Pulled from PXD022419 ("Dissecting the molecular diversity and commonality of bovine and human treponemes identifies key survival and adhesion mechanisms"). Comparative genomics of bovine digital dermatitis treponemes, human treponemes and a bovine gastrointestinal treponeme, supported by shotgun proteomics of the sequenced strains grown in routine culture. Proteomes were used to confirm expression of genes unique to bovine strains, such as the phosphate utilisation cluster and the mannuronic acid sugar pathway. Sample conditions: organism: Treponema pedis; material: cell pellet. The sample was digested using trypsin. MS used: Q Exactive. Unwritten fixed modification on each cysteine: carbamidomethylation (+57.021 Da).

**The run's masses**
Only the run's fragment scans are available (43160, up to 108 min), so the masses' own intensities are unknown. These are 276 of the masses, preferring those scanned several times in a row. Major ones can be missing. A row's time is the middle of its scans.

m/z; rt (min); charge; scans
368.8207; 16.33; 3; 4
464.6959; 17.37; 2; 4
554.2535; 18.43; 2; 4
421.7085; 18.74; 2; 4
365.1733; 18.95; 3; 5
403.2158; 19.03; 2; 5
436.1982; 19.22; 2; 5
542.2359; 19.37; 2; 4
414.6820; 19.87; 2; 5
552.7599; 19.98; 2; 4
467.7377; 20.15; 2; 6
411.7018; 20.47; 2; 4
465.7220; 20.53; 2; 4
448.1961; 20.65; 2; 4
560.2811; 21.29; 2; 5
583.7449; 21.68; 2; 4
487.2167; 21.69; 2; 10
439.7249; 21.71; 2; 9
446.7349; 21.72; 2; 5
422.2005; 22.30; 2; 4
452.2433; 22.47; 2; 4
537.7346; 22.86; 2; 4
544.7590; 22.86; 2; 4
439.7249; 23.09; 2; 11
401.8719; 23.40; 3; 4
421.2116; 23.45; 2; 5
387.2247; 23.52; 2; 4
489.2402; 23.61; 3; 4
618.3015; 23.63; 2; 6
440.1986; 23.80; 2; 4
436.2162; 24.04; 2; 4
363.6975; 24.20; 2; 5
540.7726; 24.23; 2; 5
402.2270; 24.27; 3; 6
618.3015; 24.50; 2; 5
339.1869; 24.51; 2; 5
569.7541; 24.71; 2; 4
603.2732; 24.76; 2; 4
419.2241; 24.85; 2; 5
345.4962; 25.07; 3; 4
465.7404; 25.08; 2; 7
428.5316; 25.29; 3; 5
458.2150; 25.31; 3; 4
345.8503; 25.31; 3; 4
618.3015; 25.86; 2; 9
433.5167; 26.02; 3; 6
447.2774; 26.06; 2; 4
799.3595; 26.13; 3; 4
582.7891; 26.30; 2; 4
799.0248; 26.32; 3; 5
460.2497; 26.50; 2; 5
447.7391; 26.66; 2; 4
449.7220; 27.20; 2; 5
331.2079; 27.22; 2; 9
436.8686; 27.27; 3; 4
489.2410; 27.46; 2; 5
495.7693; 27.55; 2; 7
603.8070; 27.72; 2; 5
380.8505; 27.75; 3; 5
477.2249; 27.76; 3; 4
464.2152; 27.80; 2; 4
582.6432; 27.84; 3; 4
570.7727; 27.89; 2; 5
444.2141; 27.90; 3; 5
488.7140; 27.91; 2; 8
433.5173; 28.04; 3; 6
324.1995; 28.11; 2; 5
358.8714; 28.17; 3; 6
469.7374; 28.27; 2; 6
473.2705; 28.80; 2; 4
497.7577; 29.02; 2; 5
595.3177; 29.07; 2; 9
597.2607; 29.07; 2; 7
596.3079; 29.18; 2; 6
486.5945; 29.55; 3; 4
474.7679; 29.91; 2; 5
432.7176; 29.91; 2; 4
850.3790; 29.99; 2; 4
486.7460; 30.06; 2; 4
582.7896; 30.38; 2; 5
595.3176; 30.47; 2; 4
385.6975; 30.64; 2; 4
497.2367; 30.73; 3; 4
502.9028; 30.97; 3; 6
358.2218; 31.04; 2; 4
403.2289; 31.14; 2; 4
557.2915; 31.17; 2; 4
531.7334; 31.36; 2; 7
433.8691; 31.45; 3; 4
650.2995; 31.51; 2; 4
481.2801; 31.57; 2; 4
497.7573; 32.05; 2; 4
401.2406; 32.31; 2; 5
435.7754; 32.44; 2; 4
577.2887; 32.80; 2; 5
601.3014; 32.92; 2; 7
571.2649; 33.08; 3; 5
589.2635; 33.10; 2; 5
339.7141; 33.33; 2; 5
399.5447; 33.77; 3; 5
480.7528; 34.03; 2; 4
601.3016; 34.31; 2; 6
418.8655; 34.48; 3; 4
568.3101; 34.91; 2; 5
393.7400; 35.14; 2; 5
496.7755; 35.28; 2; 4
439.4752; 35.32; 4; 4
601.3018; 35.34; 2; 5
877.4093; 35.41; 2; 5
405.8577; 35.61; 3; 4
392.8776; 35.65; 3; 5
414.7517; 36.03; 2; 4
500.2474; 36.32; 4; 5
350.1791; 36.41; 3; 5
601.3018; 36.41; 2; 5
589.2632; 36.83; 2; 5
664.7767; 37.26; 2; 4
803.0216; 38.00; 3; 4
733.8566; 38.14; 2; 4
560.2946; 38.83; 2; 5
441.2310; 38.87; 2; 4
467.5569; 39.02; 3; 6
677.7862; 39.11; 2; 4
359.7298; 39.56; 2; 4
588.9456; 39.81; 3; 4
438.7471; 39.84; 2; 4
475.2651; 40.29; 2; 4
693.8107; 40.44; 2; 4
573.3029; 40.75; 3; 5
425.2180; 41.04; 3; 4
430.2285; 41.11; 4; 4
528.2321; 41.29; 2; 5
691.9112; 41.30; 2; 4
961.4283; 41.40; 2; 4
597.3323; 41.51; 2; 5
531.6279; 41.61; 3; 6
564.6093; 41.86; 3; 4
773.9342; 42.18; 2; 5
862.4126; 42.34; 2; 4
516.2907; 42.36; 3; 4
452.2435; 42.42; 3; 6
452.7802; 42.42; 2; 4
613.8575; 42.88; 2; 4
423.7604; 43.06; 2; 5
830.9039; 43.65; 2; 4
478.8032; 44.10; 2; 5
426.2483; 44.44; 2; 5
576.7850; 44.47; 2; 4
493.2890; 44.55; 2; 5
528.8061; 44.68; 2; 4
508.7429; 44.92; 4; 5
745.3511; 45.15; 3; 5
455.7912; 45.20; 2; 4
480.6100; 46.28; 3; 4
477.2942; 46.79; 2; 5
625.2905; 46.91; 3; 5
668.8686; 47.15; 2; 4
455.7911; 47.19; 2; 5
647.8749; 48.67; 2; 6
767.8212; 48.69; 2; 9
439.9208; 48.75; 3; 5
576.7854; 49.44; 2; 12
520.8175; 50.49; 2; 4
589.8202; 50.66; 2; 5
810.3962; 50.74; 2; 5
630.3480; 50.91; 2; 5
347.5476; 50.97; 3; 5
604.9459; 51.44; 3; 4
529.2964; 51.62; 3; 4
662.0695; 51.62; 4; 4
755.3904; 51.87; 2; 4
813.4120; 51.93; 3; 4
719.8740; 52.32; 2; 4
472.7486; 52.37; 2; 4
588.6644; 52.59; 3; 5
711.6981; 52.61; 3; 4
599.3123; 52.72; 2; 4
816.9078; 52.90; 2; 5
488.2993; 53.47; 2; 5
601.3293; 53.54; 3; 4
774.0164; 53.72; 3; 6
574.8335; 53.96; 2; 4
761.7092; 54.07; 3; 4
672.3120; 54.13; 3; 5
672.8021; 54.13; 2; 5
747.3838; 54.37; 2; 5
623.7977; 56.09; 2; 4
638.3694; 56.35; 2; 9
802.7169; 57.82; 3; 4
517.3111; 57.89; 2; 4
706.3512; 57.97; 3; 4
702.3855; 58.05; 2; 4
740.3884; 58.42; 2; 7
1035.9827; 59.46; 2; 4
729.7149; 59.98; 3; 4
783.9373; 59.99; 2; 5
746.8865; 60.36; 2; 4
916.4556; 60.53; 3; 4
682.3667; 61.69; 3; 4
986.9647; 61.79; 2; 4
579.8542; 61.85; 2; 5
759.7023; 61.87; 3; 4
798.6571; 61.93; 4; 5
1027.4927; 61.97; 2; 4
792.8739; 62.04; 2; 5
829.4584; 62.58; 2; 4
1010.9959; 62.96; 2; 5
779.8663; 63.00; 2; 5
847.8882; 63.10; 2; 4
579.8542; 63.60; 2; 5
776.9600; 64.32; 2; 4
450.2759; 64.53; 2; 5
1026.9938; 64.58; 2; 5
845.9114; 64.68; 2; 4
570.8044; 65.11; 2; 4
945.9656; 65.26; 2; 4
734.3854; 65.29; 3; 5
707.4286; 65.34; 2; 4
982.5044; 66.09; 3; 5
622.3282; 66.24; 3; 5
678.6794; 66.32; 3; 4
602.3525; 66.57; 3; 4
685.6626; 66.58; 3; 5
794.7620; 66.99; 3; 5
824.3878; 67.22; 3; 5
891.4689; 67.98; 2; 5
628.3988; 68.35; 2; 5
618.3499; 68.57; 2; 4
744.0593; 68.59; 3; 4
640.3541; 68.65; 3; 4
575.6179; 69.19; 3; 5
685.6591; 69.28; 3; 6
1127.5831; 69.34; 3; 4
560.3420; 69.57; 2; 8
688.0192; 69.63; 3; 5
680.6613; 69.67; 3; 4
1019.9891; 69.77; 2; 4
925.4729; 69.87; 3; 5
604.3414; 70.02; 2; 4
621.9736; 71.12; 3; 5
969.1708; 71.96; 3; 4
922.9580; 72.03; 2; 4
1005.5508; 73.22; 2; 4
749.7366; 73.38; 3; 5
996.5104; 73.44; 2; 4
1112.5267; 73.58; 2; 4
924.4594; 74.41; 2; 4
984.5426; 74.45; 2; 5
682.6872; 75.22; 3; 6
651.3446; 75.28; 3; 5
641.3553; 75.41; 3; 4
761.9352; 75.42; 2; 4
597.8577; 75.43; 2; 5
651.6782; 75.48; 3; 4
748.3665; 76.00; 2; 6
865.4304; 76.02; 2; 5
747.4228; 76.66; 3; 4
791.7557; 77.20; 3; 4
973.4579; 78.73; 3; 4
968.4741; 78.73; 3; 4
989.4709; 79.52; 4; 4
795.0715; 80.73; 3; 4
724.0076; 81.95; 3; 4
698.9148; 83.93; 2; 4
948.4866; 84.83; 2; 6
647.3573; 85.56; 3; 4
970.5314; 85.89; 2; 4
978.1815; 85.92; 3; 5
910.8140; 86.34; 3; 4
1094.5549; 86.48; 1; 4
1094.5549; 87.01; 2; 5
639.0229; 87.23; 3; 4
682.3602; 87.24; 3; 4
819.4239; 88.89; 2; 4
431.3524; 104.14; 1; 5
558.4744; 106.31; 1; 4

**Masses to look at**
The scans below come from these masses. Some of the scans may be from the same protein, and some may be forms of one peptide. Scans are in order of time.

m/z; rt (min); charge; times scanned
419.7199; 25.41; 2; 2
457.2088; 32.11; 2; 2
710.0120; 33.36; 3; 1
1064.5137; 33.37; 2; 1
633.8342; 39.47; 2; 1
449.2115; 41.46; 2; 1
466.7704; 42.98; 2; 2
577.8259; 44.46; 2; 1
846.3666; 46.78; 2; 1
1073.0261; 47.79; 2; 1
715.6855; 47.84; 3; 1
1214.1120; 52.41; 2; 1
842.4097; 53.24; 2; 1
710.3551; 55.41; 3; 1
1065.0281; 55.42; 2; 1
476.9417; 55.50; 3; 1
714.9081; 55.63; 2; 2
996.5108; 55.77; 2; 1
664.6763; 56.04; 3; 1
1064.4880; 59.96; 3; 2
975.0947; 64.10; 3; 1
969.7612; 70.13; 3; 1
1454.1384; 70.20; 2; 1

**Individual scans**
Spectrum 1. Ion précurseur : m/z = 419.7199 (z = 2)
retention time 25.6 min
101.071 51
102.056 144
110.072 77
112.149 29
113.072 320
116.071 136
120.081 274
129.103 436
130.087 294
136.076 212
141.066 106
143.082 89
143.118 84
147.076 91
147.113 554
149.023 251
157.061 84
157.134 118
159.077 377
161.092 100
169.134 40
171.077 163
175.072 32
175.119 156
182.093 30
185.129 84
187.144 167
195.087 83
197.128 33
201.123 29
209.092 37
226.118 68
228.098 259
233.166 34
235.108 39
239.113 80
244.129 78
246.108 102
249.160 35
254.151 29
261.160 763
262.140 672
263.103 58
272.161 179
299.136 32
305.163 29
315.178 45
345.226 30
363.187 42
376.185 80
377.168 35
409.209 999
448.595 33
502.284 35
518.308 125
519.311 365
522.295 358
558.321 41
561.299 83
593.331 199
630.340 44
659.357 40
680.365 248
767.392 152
ID: ASSAIFDK
Certainty: very high, 99%
Peak annotations:
  409.209 y3+
  261.160 internal-IF
  262.140 y2+
  147.113 y1+
  129.103 y1-H2O+
  159.077 b2+
  522.295 y4+
  130.087 y1-NH3+
  120.081 immonium F
  228.098 b3-H2O+
  680.365 y6+
  593.331 y5+
  272.161 internal-SAI
  767.392 y7+
  157.134 internal-AI-CO
  141.066 b2-H2O+
  246.108 b3+
  147.076 internal-SS-CO
  185.129 internal-AI
  157.061 internal-SS-H2O
  376.185 internal-IFD
  244.129 y2-H2O+
  263.103 internal-FD
  235.108 internal-FD-CO
  233.166 internal-IF-CO
  175.072 internal-SS
  299.136 b4-H2O+
  254.151 internal-SAI-H2O

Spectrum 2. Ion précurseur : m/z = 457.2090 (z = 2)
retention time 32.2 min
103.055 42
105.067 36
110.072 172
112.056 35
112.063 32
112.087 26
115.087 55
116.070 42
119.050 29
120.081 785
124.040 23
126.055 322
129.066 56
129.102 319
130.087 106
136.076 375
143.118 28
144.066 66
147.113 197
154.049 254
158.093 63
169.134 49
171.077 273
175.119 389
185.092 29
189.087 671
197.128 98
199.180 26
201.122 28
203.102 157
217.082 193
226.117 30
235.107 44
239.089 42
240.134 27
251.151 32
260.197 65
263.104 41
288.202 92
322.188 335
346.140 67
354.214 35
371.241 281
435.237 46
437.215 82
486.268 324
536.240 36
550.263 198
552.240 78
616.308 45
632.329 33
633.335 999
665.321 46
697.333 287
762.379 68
ID: SEFDM(ox)LR
Certainty: very high, 99%
Peak annotations:
  633.335 y5-CH4SO+
  120.081 immonium F
  189.087 a2+
  175.119 y1+
  486.268 y4-CH4SO+
  697.333 y5+
  371.241 y3-CH4SO+
  550.263 y4+
  217.082 b2+
  288.202 y2+
  762.379 y6-CH4SO+
  346.140 b3-H2O+
  158.093 y1-NH3+
  435.237 y3+
  112.087 immonium R-NH3

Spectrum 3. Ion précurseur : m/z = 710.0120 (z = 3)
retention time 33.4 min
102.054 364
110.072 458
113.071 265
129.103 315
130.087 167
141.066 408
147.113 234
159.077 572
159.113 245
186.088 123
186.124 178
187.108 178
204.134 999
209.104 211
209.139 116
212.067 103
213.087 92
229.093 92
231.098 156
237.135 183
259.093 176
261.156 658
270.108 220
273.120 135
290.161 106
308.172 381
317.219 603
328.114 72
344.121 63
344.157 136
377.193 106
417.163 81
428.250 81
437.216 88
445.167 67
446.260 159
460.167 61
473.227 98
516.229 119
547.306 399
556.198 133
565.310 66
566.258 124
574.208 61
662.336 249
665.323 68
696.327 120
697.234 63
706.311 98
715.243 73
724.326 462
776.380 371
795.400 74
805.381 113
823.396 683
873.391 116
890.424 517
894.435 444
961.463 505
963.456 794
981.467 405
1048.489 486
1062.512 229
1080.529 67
ID: GTEEVAHVASVSANNDTEIGK
Certainty: very high, 99%
Peak annotations:
  204.134 y2+
  963.456 b10-H2O+
  823.396 b8+
  317.219 y3+
  159.077 b2+
  890.424 y8+
  961.463 y9+
  1048.489 y10+
  724.326 b7+
  110.072 immonium H
  894.435 b9+
  141.066 b2-H2O+
  981.467 b10+
  547.306 y5+
  308.172 internal-VAH
  776.380 y7+
  102.054 immonium E
  129.103 y1-H2O+
  662.336 y6+
  159.113 y3++
  147.113 y1+
  270.108 b3-H2O+
  209.104 internal-AH
  237.135 internal-HV
  186.124 y2-H2O+
  187.108 y2-NH3+
  259.093 internal-EE
  130.087 y1-NH3+
  446.260 y4+
  231.098 internal-TE
  273.120 internal-SAN
  186.088 internal-AN
  696.327 a7+
  516.229 b5+
  873.391 y8-NH3+
  209.139 internal-HV-CO
  805.381 b8-H2O+
  706.311 b7-H2O+
  213.087 internal-TE-H2O
  229.093 internal-NN
  437.216 internal-EVAH
  428.250 y4-H2O+
  417.163 b4+
  795.400 a8+
  445.167 internal-NNDT
  1080.529 b11+
  344.121 internal-NND
  460.167 internal-NDTE

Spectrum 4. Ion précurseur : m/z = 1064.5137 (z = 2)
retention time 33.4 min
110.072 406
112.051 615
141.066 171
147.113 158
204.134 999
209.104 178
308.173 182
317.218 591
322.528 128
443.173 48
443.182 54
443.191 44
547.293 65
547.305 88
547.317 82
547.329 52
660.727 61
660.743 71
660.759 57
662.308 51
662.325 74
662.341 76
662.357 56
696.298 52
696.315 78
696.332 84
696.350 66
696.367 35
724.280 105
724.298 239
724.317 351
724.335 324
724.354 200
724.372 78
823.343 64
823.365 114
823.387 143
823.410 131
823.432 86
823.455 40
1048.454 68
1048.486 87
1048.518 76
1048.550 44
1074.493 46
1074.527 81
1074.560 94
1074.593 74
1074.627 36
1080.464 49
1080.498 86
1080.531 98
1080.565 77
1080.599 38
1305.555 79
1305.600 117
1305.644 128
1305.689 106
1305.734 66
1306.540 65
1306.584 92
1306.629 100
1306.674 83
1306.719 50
Same neutral mass as scan 3, at another charge and at about the same time. Shared peaks include that scan's b8+, b11+, y1+, y2+, y3+, y5+, y6+ and y10+.
ID: GTEEVAHVASVSANNDTEIGK
Certainty: high, 90%
Peak annotations:
  204.134 y2+
  317.218 y3+
  110.072 immonium H
  724.335 b7+
  308.173 internal-VAH
  141.066 b2-H2O+
  147.113 y1+
  823.387 b8+
  1305.644 y13+
  1080.531 b11+
  547.305 y5+
  1048.486 y10+
  696.332 a7+
  662.341 y6+

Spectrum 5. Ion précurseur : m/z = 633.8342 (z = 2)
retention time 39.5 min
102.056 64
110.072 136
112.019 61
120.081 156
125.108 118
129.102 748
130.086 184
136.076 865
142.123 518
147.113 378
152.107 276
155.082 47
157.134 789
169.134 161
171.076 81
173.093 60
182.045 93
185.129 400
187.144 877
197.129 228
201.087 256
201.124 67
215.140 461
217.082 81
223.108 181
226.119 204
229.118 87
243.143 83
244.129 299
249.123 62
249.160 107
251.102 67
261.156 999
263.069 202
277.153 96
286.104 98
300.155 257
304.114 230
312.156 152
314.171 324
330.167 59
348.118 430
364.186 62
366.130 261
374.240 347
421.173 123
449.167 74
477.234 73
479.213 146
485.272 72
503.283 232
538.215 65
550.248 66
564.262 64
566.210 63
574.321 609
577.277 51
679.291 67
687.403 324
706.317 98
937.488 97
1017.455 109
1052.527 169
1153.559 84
ID: LTDSYIAEINK
Certainty: very high, 99%
Peak annotations:
  261.156 y2+
  187.144 a2+
  136.076 immonium Y
  157.134 internal-IA-CO
  129.102 y1-H2O+
  574.321 y5+
  215.140 b2+
  348.118 internal-DSY-H2O
  185.129 internal-IA
  147.113 y1+
  374.240 y3+
  314.171 internal-IAE
  687.403 y6+
  244.129 y2-NH3+
  366.130 internal-DSY
  201.087 internal-AE
  503.283 y4+
  304.114 internal-TDS
  197.129 b2-H2O+
  130.086 y1-NH3+
  223.108 internal-SY-CO
  1052.527 y9+
  312.156 b3-H2O+
  479.213 internal-DSYI
  249.160 internal-YI-CO
  286.104 internal-TDS-H2O
  277.153 internal-YI
  243.143 y2-H2O+
  217.082 internal-TD
  477.234 internal-YIAE
  485.272 y4-H2O+
  251.102 internal-SY
  102.056 immonium E
  364.186 internal-SYI
  173.093 internal-AE-CO
  330.167 b3+

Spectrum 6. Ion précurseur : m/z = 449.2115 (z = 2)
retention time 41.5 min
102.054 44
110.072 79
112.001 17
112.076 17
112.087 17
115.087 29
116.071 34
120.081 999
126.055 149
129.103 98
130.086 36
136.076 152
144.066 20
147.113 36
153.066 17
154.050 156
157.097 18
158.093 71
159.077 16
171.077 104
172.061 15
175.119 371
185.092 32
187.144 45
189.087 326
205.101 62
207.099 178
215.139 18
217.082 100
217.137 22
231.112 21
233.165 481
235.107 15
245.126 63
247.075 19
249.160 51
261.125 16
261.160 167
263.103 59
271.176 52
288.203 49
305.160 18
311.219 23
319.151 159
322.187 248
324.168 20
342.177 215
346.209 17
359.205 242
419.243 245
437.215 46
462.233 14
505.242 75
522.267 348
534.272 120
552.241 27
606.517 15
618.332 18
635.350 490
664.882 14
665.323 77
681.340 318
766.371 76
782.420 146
Against scan 2, the neutral mass is about 16.00 Da lighter. Shared peaks include that scan's b2+, y1+ and y2+. Moved by the same mass: that scan's y3+ to 419.243, y4+ to 534.272, y5+ to 681.340.
ID: SEFDMLR
Certainty: high, 95%
Peak annotations:
  120.081 immonium F
  175.119 y1+
  189.087 a2+
  681.340 y5+
  419.243 y3+
  534.272 y4+
  217.082 b2+
  158.093 y1-NH3+
  271.176 y2-NH3+
  288.203 y2+
  102.054 immonium E
  112.087 immonium R-NH3
Looks chimeric with: LFIYPSR (2+), giving b2+ 261.160, y3+ 359.205, y4+ 522.267, y5+ 635.350, y6+ 782.420

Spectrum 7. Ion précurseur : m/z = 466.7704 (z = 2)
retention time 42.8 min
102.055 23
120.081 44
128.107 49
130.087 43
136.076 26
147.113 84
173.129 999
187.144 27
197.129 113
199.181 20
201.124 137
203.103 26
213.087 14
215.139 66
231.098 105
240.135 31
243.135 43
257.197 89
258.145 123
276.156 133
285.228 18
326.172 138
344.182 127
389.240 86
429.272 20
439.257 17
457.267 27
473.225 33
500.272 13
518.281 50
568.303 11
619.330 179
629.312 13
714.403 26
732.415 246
ID: SLLTEIEK
Certainty: high, 85%
Lower-ranked matches: SLITEIEK (very low, 10%)
Peak annotations, assuming the first:
  173.129 a2+
  732.415 y6+
  619.330 y5+
  326.172 internal-LTE-H2O
  201.124 b2+
  276.156 y2+
  344.182 internal-LTE
  258.145 y2-H2O+
  197.129 internal-LT-H2O
  231.098 internal-TE
  389.240 y3+
  147.113 y1+
  215.139 internal-LT
  518.281 y4+
  130.087 y1-NH3+
  243.135 internal-EI
  473.225 internal-TEIE
  457.267 internal-LLTE
  187.144 internal-LT-CO
  714.403 y6-H2O+
  203.103 internal-TE-CO
  102.055 immonium E
  213.087 internal-TE-H2O
  500.272 y4-H2O+

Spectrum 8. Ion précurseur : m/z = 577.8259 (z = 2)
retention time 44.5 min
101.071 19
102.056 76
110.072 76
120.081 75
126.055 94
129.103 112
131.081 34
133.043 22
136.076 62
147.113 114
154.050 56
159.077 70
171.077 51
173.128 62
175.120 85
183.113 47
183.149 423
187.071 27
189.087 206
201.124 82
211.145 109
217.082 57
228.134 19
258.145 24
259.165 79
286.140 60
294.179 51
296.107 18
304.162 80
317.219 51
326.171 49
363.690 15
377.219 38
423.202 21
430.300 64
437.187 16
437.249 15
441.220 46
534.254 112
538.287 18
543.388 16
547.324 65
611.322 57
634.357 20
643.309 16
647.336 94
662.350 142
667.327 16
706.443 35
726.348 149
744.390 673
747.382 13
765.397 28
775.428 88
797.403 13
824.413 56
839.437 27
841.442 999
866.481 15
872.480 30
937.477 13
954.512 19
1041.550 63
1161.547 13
ID: ISIPPLTEER
Certainty: very high, 99%
Peak annotations:
  841.442 y7+
  744.390 y6+
  183.149 internal-IP-CO
  534.254 y4+
  211.145 internal-IP
  647.336 y5+
  175.120 y1+
  201.124 b2+
  304.162 y2+
  102.056 immonium E
  1041.550 y9+
  173.128 a2+
  824.413 y7-NH3+
  183.113 b2-H2O+
  538.287 internal-PPLTE
  667.327 internal-PPLTEE
  363.690 y6-H2O++
Looks chimeric with: SEPIDGLM(ox)FK (2+), giving y1+ 147.113, b2+ 217.082, y2+ 294.179, y3+ 441.220, y5+ 611.322, y6+ 726.348, y7+ 839.437

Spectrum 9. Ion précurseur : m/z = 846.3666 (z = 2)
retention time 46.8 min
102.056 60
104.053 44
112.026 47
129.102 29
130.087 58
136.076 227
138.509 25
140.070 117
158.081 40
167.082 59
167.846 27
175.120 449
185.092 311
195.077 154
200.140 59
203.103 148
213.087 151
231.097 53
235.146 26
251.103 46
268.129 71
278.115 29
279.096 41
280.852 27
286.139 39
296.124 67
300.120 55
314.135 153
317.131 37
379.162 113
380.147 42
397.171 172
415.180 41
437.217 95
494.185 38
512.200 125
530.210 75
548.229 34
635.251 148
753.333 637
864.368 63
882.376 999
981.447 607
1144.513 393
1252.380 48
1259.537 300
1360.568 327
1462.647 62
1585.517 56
ID: ETTTDYVEGMQFDR
Certainty: very high, 99%
Peak annotations:
  882.376 y7+
  753.333 y6+
  981.447 y8+
  175.120 y1+
  1144.513 y9+
  1360.568 y11+
  1259.537 y10+
  136.076 immonium Y
  314.135 b3-H2O+
  213.087 b2-H2O+
  203.103 a2+
  437.217 y3+
  530.210 b5-H2O+
  268.129 internal-VEG-H2O
  864.368 y7-H2O+
  102.056 a1+
  231.097 b2+
  251.103 internal-DY-CO
  104.053 immonium M
  380.147 internal-TDY
  415.180 b4-H2O+
  279.096 internal-DY
  286.139 internal-VEG
  317.131 internal-GMQ
  548.229 b5+

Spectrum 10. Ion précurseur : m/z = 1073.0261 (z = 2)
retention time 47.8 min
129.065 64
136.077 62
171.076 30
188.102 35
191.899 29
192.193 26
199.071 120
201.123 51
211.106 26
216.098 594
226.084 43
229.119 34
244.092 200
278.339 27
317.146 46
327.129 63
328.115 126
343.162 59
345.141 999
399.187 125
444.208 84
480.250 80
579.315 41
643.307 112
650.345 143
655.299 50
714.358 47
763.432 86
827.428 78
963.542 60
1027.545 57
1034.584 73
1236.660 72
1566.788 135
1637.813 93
ID: TNEVAGDGTTTATVLAYSM(ox)VK
Certainty: high, 90%
Peak annotations:
  345.141 b3+
  216.098 b2+
  244.092 internal-NE
  328.115 b3-NH3+
  199.071 b2-NH3+
  643.307 y5+
  763.432 y7-CH4SO+
  444.208 b4+
  480.250 y4+
  827.428 y7+
  1034.584 y10-CH4SO+
  129.065 internal-AG
  327.129 b3-H2O+
  136.077 immonium Y
  343.162 internal-NEV
  1027.545 y9+
  201.123 internal-TV
  714.358 y6+
  317.146 a3+
  226.084 internal-NE-H2O
  579.315 y5-CH4SO+
  188.102 a2+
  229.119 internal-EV
  211.106 internal-EV-H2O

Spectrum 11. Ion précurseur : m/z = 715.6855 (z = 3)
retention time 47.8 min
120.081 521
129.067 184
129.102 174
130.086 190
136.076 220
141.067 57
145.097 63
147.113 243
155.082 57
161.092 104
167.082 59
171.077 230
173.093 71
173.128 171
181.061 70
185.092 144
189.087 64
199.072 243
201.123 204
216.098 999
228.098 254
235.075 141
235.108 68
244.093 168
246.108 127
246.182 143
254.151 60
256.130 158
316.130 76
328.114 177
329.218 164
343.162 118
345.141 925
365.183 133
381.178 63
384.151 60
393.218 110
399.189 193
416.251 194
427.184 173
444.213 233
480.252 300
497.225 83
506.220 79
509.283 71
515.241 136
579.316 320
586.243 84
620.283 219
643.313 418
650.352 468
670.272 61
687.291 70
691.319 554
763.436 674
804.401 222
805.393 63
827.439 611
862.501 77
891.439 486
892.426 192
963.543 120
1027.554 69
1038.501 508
The same neutral mass as scan 10, at another charge and at about the same time. Shared peaks include scan 10's b2+, b3+, b4+, y4+, y5+, y7+ and y9+.
ID: TNEVAGDGTTTATVLAYSM(ox)VK
Certainty: very high, 99%
Peak annotations:
  216.098 b2+
  345.141 b3+
  763.436 y7-CH4SO+
  827.439 y7+
  650.352 y6-CH4SO+
  643.313 y5+
  579.316 y5-CH4SO+
  480.252 y4+
  147.113 y1+
  199.072 b2-NH3+
  444.213 b4+
  136.076 immonium Y
  201.123 internal-TV
  416.251 y4-CH4SO+
  130.086 y1-NH3+
  129.067 internal-AG
  328.114 b3-NH3+
  129.102 y1-H2O+
  427.184 b4-NH3+
  173.128 internal-TV-CO
  244.093 internal-NE
  329.218 y3-CH4SO+
  246.182 y2+
  235.075 internal-SM(ox)
  515.241 b5+
  343.162 internal-NEV
  393.218 y3+
  862.501 y8-CH4SO+
  173.093 internal-TA
  687.291 b7+
  1027.554 y9+
  235.108 internal-AY
  145.097 internal-TA-CO
  670.272 b7-NH3+
  155.082 internal-TA-H2O
Looks chimeric with: STGFFSIASTCPR (2+), giving b2+ 189.087, b3+ 246.108, y5+ 620.283, y6+ 691.319, y7+ 804.401, y8+ 891.439, y9+ 1038.501

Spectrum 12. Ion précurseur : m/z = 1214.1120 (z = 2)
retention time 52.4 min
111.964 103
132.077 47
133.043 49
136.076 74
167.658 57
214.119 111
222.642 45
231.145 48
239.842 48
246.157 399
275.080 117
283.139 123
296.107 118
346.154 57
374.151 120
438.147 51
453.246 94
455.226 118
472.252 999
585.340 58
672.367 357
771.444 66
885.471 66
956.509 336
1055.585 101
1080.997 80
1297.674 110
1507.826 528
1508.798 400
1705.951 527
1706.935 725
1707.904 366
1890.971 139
ID: VNCYGQPTPLNQVANVSIPEAR
Certainty: very high, 99%
Peak annotations:
  472.252 y4+
  1507.826 y14+
  1705.951 y16+
  246.157 y2+
  672.367 y6+
  956.509 y9+
  1890.971 y18+
  283.139 internal-GQP
  374.151 b3+
  455.226 y4-NH3+
  275.080 internal-NC
  214.119 b2+
  1297.674 y12+
  1055.585 y10+
  453.246 internal-PLNQ
  136.076 immonium Y
  771.444 y7+
  885.471 y8+
  585.340 y5+
  346.154 a3+
  438.147 internal-NCY
  133.043 immonium C(cam)

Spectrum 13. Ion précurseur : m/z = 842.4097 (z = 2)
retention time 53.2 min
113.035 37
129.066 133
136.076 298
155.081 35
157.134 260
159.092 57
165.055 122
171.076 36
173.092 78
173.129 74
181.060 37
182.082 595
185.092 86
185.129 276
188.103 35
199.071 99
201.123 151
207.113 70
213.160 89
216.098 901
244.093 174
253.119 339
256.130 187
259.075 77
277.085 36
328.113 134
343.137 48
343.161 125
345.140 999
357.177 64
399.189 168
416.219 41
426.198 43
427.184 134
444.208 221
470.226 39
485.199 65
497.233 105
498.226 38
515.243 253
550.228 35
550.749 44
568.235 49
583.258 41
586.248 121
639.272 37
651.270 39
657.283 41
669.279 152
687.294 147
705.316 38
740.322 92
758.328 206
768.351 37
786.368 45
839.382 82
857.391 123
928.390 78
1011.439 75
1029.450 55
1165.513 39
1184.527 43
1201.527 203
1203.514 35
Relative to scan 11, this peptide measures about 461.23 Da lighter. Shared peaks include that scan's b2+, b3+, b4+, b5+ and b7+. Moved by the same mass: that scan's y5+ to 182.082 (y1+ here).
ID: TNEVAGDGTTTATVLAY
Certainty: high, 90%
Peak annotations:
  345.140 b3+
  216.098 b2+
  182.082 y1+
  253.119 y2+
  136.076 immonium Y
  185.129 internal-LA
  157.134 internal-LA-CO
  515.243 b5+
  444.208 b4+
  1201.527 b13-H2O+
  244.093 internal-NE
  669.279 b7-H2O+
  201.123 internal-TV
  687.294 b7+
  328.113 b3-NH3+
  427.184 b4-NH3+
  129.066 internal-AG
  343.161 internal-NEV
  497.233 b5-H2O+
  199.071 b2-NH3+
  213.160 internal-VL
  928.390 b10-H2O+
  173.092 internal-TA
  173.129 internal-TV-CO
  357.177 internal-EVAG
  1029.450 b11-H2O+
  426.198 b4-H2O+
  498.226 b5-NH3+
  155.081 internal-TA-H2O
  188.103 a2+

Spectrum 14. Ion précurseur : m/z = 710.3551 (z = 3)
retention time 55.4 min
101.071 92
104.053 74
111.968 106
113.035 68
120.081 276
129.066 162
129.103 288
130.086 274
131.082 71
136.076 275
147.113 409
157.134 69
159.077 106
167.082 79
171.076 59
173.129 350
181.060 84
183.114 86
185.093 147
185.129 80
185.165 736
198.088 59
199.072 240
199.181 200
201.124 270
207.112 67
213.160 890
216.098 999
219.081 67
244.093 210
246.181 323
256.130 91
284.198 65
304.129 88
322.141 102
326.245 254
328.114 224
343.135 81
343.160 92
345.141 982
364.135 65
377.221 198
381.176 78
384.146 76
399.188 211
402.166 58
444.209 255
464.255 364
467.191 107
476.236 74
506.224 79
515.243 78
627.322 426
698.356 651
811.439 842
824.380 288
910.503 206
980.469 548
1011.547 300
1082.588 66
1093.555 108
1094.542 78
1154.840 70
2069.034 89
Relative to scan 11, the neutral mass is about 15.99 Da lighter. The peaks in common include scan 11's b2+, b3+, b4+, b5+, y1+ and y2+. Shifted by that mass: scan 11's y3+ to 377.221, y4+ to 464.255, y5+ to 627.322, y7+ to 811.439, y9+ to 1011.547.
ID: TNEVAGDGTTTATVLAYSMVK
Certainty: very high, 99%
Peak annotations:
  216.098 b2+
  345.141 b3+
  811.439 y7+
  698.356 y6+
  627.322 y5+
  147.113 y1+
  464.255 y4+
  173.129 internal-TV-CO
  246.181 y2+
  1011.547 y9+
  129.103 y1-H2O+
  136.076 immonium Y
  130.086 y1-NH3+
  201.124 internal-TV
  444.209 b4+
  199.072 b2-NH3+
  328.114 b3-NH3+
  244.093 internal-NE
  910.503 y8+
  377.221 y3+
  129.066 internal-AG
  159.077 internal-GT
  322.141 internal-AYS
  343.160 internal-NEV
  101.071 internal-AG-CO
  304.129 internal-AYS-H2O
  183.114 internal-TV-H2O
  185.129 internal-LA
  515.243 b5+
  104.053 immonium M
  131.082 internal-GT-CO
  157.134 internal-LA-CO
  219.081 internal-SM
  1082.588 y10+
  284.198 internal-VLA
  198.088 b2-H2O+
Looks chimeric with: IVLIGVSFNAEEK (2+), giving b2+ 213.160, b3+ 326.245, y4+ 476.236, y7+ 824.380, y9+ 980.469, y10+ 1093.555

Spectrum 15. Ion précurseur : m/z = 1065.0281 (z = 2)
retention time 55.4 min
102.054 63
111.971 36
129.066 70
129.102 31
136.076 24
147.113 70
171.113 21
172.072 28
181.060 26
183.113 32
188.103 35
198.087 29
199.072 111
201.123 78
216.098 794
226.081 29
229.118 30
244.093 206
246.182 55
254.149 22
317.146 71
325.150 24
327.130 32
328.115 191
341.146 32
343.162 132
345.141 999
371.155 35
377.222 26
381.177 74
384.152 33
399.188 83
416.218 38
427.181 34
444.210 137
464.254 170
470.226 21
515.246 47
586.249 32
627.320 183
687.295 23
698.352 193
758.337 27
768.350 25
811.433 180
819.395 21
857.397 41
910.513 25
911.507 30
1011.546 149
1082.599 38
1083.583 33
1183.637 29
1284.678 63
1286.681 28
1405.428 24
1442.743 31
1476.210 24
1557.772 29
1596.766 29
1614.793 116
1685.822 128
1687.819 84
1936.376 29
The same neutral mass as scan 14, at another charge and at about the same time. Recurring here: that scan's y3+, y4+, y5+, y6+, y7+, y8+, y9+ and y10+.
ID: TNEVAGDGTTTATVLAYSMVK
Certainty: very high, 99%
Peak annotations:
  345.141 b3+
  216.098 b2+
  244.093 internal-NE
  698.352 y6+
  328.115 b3-NH3+
  627.320 y5+
  811.433 y7+
  464.254 y4+
  1011.546 y9+
  444.210 b4+
  343.162 internal-NEV
  1685.822 y17+
  1614.793 y16+
  199.072 b2-NH3+
  201.123 internal-TV
  317.146 a3+
  129.066 internal-AG
  147.113 y1+
  102.054 immonium E
  1284.678 y12+
  246.182 y2+
  515.246 b5+
  1082.599 y10+
  188.103 a2+
  427.181 b4-NH3+
  327.130 b3-H2O+
  183.113 internal-TV-H2O
  129.102 y1-H2O+
  1442.743 y14+
  229.118 internal-EV
  198.087 b2-H2O+
  1183.637 y11+
  1557.772 y15+
  226.081 internal-NE-H2O
  1596.766 y16-H2O+
  377.222 y3+
  910.513 y8+
  325.150 internal-NEV-H2O
  136.076 immonium Y
  687.295 b7+
  171.113 internal-VA

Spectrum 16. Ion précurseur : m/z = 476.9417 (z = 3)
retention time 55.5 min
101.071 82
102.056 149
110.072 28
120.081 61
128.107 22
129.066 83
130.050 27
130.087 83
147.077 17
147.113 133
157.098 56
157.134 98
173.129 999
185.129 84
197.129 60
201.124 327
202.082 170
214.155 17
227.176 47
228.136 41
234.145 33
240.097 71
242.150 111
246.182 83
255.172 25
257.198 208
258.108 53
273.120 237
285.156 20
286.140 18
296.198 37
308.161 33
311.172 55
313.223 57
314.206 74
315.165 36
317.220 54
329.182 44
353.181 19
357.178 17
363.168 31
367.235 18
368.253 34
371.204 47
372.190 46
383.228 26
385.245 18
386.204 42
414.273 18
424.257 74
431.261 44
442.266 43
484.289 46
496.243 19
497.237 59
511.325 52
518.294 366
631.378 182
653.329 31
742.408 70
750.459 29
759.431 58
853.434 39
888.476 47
ID: SLLAGVEQISNAVK
Certainty: very high, 99%
Peak annotations:
  173.129 a2+
  518.294 y5+
  201.124 b2+
  273.120 internal-SNA
  631.378 y6+
  202.082 internal-SN
  102.056 immonium E
  147.113 y1+
  242.150 internal-QI
  157.134 internal-LA-CO
  185.129 internal-LA
  129.066 internal-AG
  130.087 y1-NH3+
  246.182 y2+
  101.071 immonium Q
  314.206 b3+
  424.257 b5-H2O+
  240.097 internal-EQ-H2O
  742.408 y7-NH3+
  759.431 y7+
  157.098 internal-GV
  311.172 internal-QIS-H2O
  317.220 y3+
  258.108 internal-EQ
  227.176 internal-LL
  888.476 y8+
  372.190 internal-SNAV
  329.182 internal-QIS
  431.261 y4+
  442.266 b5+
  386.204 internal-ISNA
  228.136 internal-AGV
  296.198 b3-H2O+
  315.165 internal-ISN
  285.156 internal-NAV
  385.245 b4+
  286.140 internal-GVE
  414.273 a5+
  367.235 b4-H2O+
  357.178 internal-VEQ
  214.155 internal-QI-CO

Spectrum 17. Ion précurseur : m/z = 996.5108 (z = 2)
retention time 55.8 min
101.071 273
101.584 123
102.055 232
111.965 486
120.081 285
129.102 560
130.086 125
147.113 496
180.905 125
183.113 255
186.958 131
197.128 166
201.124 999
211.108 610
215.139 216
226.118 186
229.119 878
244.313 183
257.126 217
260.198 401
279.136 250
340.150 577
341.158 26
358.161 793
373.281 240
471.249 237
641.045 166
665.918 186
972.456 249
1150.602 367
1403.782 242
ID: EVELENKFENMGAQLLK
Certainty: high, 90%
Peak annotations:
  201.124 a2+
  229.119 b2+
  358.161 b3+
  211.108 b2-H2O+
  340.150 b3-H2O+
  129.102 y1-H2O+
  147.113 y1+
  260.198 y2+
  1150.602 y10+
  120.081 immonium F
  101.071 immonium Q
  373.281 y3+
  471.249 b4+
  102.055 a1+
  257.126 internal-GAQ
  130.086 y1-NH3+

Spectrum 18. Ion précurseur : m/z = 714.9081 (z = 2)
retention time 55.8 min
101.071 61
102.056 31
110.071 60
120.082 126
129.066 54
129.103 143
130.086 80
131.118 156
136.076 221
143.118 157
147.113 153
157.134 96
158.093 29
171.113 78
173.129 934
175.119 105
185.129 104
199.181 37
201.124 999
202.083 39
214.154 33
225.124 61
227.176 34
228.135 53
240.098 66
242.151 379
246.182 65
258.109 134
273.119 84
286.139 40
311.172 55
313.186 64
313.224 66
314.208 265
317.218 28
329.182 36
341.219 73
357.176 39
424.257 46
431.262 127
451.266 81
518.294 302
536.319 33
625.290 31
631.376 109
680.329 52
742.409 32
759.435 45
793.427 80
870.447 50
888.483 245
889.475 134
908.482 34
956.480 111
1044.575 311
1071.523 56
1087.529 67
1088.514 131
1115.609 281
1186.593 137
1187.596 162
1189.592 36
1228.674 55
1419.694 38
Same neutral mass as scan 16, in a different charge state and at about the same time. Shared peaks include that scan's y1+, y2+, y3+, y4+, y5+, y6+, y7+ and y8+.
ID: SLLAGVEQISNAVK
Certainty: very high, 99%
Peak annotations:
  201.124 b2+
  173.129 a2+
  1044.575 y10+
  518.294 y5+
  1115.609 y11+
  314.208 b3+
  888.483 y8+
  147.113 y1+
  129.103 y1-H2O+
  258.109 internal-EQ
  431.262 y4+
  631.376 y6+
  185.129 internal-LA
  157.134 internal-LA-CO
  273.119 internal-SNA
  130.086 y1-NH3+
  341.219 internal-LAGV
  240.098 internal-EQ-H2O
  246.182 y2+
  101.071 immonium Q
  1228.674 y12+
  311.172 internal-QIS-H2O
  129.066 internal-AG
  228.135 internal-AGV
  424.257 b5-H2O+
  759.435 y7+
  286.139 internal-GVE
  202.083 internal-SN
  199.181 internal-LL-CO
  329.182 internal-QIS
  227.176 internal-LL
  742.409 y7-NH3+
  102.056 immonium E
  317.218 y3+
Looks chimeric with: GLADYDSAVFLTR (2+), giving b2+ 171.113, y1+ 175.119, b3+ 242.151, b4+ 357.176, y4+ 536.319, y8+ 908.482

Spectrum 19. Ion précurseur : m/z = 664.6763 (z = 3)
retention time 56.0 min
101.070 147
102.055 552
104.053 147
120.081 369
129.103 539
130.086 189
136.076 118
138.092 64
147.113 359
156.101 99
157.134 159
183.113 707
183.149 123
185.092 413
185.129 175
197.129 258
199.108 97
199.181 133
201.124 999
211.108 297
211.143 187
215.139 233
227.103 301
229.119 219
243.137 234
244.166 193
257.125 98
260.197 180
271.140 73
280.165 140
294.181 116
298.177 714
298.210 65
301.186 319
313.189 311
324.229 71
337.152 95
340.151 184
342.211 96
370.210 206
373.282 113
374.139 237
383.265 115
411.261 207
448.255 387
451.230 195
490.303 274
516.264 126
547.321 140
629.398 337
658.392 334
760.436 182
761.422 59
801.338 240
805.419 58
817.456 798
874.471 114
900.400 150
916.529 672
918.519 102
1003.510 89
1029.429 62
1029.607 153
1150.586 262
The same neutral mass as scan 17, at another charge and at about the same time. Shared peaks include scan 17's b2+, y1+, y2+, y3+ and y10+.
ID: EVELENKFENMGAQLLK
Certainty: very high, 99%
Peak annotations:
  201.124 a2+
  102.055 a1+
  129.103 y1-H2O+
  120.081 immonium F
  147.113 y1+
  629.398 y6+
  313.189 internal-AQL
  211.108 b2-H2O+
  1150.586 y10+
  229.119 b2+
  370.210 internal-GAQL
  130.086 y1-NH3+
  340.151 b3-H2O+
  760.436 y7+
  260.197 y2+
  101.070 immonium Q
  104.053 immonium M
  874.471 y8+
  373.282 y3+
  257.125 internal-GAQ
  1003.510 y9+

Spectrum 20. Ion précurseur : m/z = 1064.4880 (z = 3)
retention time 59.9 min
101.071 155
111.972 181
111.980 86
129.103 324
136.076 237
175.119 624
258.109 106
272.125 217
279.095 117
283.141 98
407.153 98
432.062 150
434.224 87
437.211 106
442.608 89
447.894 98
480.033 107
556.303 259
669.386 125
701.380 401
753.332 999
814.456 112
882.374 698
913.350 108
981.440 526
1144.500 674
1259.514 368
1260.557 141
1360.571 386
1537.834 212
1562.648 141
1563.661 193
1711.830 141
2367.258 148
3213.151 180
Against scan 9, this peptide measures about 1499.72 Da heavier. Shared peaks include scan 9's y1+, y3+, y6+, y7+, y8+, y9+, y10+ and y11+.
ID: VGKDGVIDVGEAQTMETTTDYVEGMQFDR
Certainty: high, 90%
Peak annotations:
  753.332 y6+
  882.374 y7+
  1144.500 y9+
  175.119 y1+
  981.440 y8+
  1360.571 y11+
  1259.514 y10+
  129.103 a2+
  556.303 b6+
  136.076 immonium Y
  1563.661 y13+ 13C
  101.071 immonium Q
  1562.648 y13+
  669.386 b7+
  279.095 internal-DY
  258.109 internal-GEA
  437.211 y3+
  283.141 y4++

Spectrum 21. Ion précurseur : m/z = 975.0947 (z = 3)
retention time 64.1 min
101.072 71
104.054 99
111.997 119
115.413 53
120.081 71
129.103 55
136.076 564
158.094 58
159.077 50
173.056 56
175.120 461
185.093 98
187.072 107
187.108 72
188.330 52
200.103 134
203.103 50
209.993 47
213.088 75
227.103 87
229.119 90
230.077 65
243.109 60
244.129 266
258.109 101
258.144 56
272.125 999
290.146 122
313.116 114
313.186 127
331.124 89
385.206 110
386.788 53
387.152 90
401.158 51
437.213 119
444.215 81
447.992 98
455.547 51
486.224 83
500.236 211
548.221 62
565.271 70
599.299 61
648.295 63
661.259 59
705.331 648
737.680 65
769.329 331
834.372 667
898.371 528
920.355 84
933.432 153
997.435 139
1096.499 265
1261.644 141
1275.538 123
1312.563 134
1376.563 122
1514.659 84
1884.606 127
ID: DGVIDVGEAQTMETTTDYVEGM(ox)QFDR
Certainty: very high, 99%
Peak annotations:
  272.125 b3+
  834.372 y7-CH4SO+
  705.331 y6-CH4SO+
  136.076 immonium Y
  898.371 y7+
  175.120 y1+
  769.329 y6+
  244.129 a3+
  1096.499 y9-CH4SO+
  500.236 b5+
  997.435 y8+
  200.103 internal-AQ
  1275.538 y10+
  1376.563 y11+
  290.146 y2+
  437.213 y3+
  385.206 b4+
  187.072 internal-GE
  258.109 internal-GEA
  104.054 immonium M
  185.093 internal-TT-H2O
  229.119 internal-ID
  120.081 immonium F
  101.072 immonium Q
  565.271 y4+
  599.299 b6+
  158.094 y1-NH3+
  173.056 b2+
  159.077 internal-GE-CO
  203.103 internal-TT

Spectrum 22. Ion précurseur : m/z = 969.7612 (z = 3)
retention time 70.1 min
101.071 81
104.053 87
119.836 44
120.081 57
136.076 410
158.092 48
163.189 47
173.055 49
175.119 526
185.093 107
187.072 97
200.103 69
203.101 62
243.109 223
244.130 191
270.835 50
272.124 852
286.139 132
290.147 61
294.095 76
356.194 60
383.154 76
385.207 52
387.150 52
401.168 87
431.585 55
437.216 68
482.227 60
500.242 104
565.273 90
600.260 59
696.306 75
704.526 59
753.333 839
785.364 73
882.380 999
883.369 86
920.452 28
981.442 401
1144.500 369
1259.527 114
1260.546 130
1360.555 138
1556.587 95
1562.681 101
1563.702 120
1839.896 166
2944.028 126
Relative to scan 21, the neutral mass is about 16.00 Da lighter. Shared peaks include scan 21's b2+, b3+, b4+, b5+, y1+, y2+, y3+ and y4+. Shifted by that mass: scan 21's y6+ to 753.333, y7+ to 882.380, y8+ to 981.442, y10+ to 1259.527.
ID: DGVIDVGEAQTMETTTDYVEGMQFDR
Certainty: very high, 99%
Peak annotations:
  882.380 y7+
  272.124 b3+
  753.333 y6+
  175.119 y1+
  136.076 immonium Y
  981.442 y8+
  1144.500 y9+
  244.130 a3+
  286.139 internal-VGE
  1259.527 y10+
  185.093 internal-TT-H2O
  500.242 b5+
  1562.681 y13+
  187.072 internal-GE
  565.273 y4+
  401.168 internal-DVGE
  104.053 immonium M
  101.071 immonium Q
  696.306 y5+
  785.364 b8+
  200.103 internal-AQ
  437.216 y3+
  203.101 internal-TT
  290.147 y2+
  482.227 b5-H2O+
  120.081 immonium F
  385.207 b4+
  173.055 b2+
  158.092 y1-NH3+

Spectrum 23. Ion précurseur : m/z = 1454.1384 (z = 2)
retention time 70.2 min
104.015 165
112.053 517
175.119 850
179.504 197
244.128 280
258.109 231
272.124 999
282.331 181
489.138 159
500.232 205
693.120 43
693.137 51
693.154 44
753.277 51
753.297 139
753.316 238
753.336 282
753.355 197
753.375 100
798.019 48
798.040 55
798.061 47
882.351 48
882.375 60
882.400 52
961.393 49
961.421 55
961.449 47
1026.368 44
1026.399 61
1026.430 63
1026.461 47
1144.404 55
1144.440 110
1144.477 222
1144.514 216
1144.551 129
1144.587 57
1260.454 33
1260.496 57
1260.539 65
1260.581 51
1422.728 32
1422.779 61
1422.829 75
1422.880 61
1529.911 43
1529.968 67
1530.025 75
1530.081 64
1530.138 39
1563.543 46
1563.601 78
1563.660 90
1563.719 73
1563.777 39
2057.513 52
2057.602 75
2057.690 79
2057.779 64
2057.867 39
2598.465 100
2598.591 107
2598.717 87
Same neutral mass as scan 22, at another charge and at about the same time. Shared peaks include scan 22's b3+, b5+, y1+, y6+, y7+ and y9+.
ID: DGVIDVGEAQTMETTTDYVEGMQFDR
Certainty: high, 90%
Peak annotations:
  272.124 b3+
  175.119 y1+
  753.336 y6+
  244.128 a3+
  258.109 internal-GEA
  1144.514 y9+
  500.232 b5+
  1026.430 y17++
  882.375 y7+

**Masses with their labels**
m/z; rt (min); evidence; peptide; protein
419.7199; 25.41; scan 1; ASSAIFDK; frr
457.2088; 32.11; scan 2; SEFDM(ox)LR; frr
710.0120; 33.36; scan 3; GTEEVAHVASVSANNDTEIGK; groEL
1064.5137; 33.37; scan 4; GTEEVAHVASVSANNDTEIGK; groEL
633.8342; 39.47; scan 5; LTDSYIAEINK; frr
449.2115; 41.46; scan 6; SEFDMLR; frr
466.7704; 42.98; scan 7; SLLTEIEK; frr
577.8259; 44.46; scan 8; ISIPPLTEER; frr
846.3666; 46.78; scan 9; ETTTDYVEGMQFDR; groEL
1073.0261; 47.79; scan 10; TNEVAGDGTTTATVLAYSM(ox)VK; groEL
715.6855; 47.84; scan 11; TNEVAGDGTTTATVLAYSM(ox)VK; groEL
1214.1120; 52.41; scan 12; VNCYGQPTPLNQVANVSIPEAR; frr
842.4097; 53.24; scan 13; TNEVAGDGTTTATVLAY; groEL
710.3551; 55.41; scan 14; TNEVAGDGTTTATVLAYSMVK; groEL
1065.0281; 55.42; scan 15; TNEVAGDGTTTATVLAYSMVK; groEL
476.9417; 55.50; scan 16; SLLAGVEQISNAVK; groEL
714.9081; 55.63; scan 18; SLLAGVEQISNAVK; groEL
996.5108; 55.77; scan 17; EVELENKFENMGAQLLK; groEL
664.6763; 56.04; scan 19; EVELENKFENMGAQLLK; groEL
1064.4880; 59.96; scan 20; VGKDGVIDVGEAQTMETTTDYVEGMQFDR; groEL
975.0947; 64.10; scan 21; DGVIDVGEAQTMETTTDYVEGM(ox)QFDR; groEL
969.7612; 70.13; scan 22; DGVIDVGEAQTMETTTDYVEGMQFDR; groEL
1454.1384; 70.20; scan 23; DGVIDVGEAQTMETTTDYVEGMQFDR; groEL

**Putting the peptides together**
- Scans 1, 2, 5, 6, 7, 8 and 12: 6 peptides of Ribosome-recycling factor (frr, S6A1F4, Treponema pedis). These scans cover residues 22-28, 32-39, 42-63, 73-80, 100-109 and 163-173 of its 185 residues.
- Scans 3, 4, 9, 10, 11, 13, 14, 15, 16, 17, 18, 19, 20, 21, 22 and 23: 8 peptides of Chaperonin GroEL (groEL, S5ZQ70, Treponema pedis). These scans cover residues 14-27, 58-74, 80-100, 139-159 and 168-196 of its 544 residues.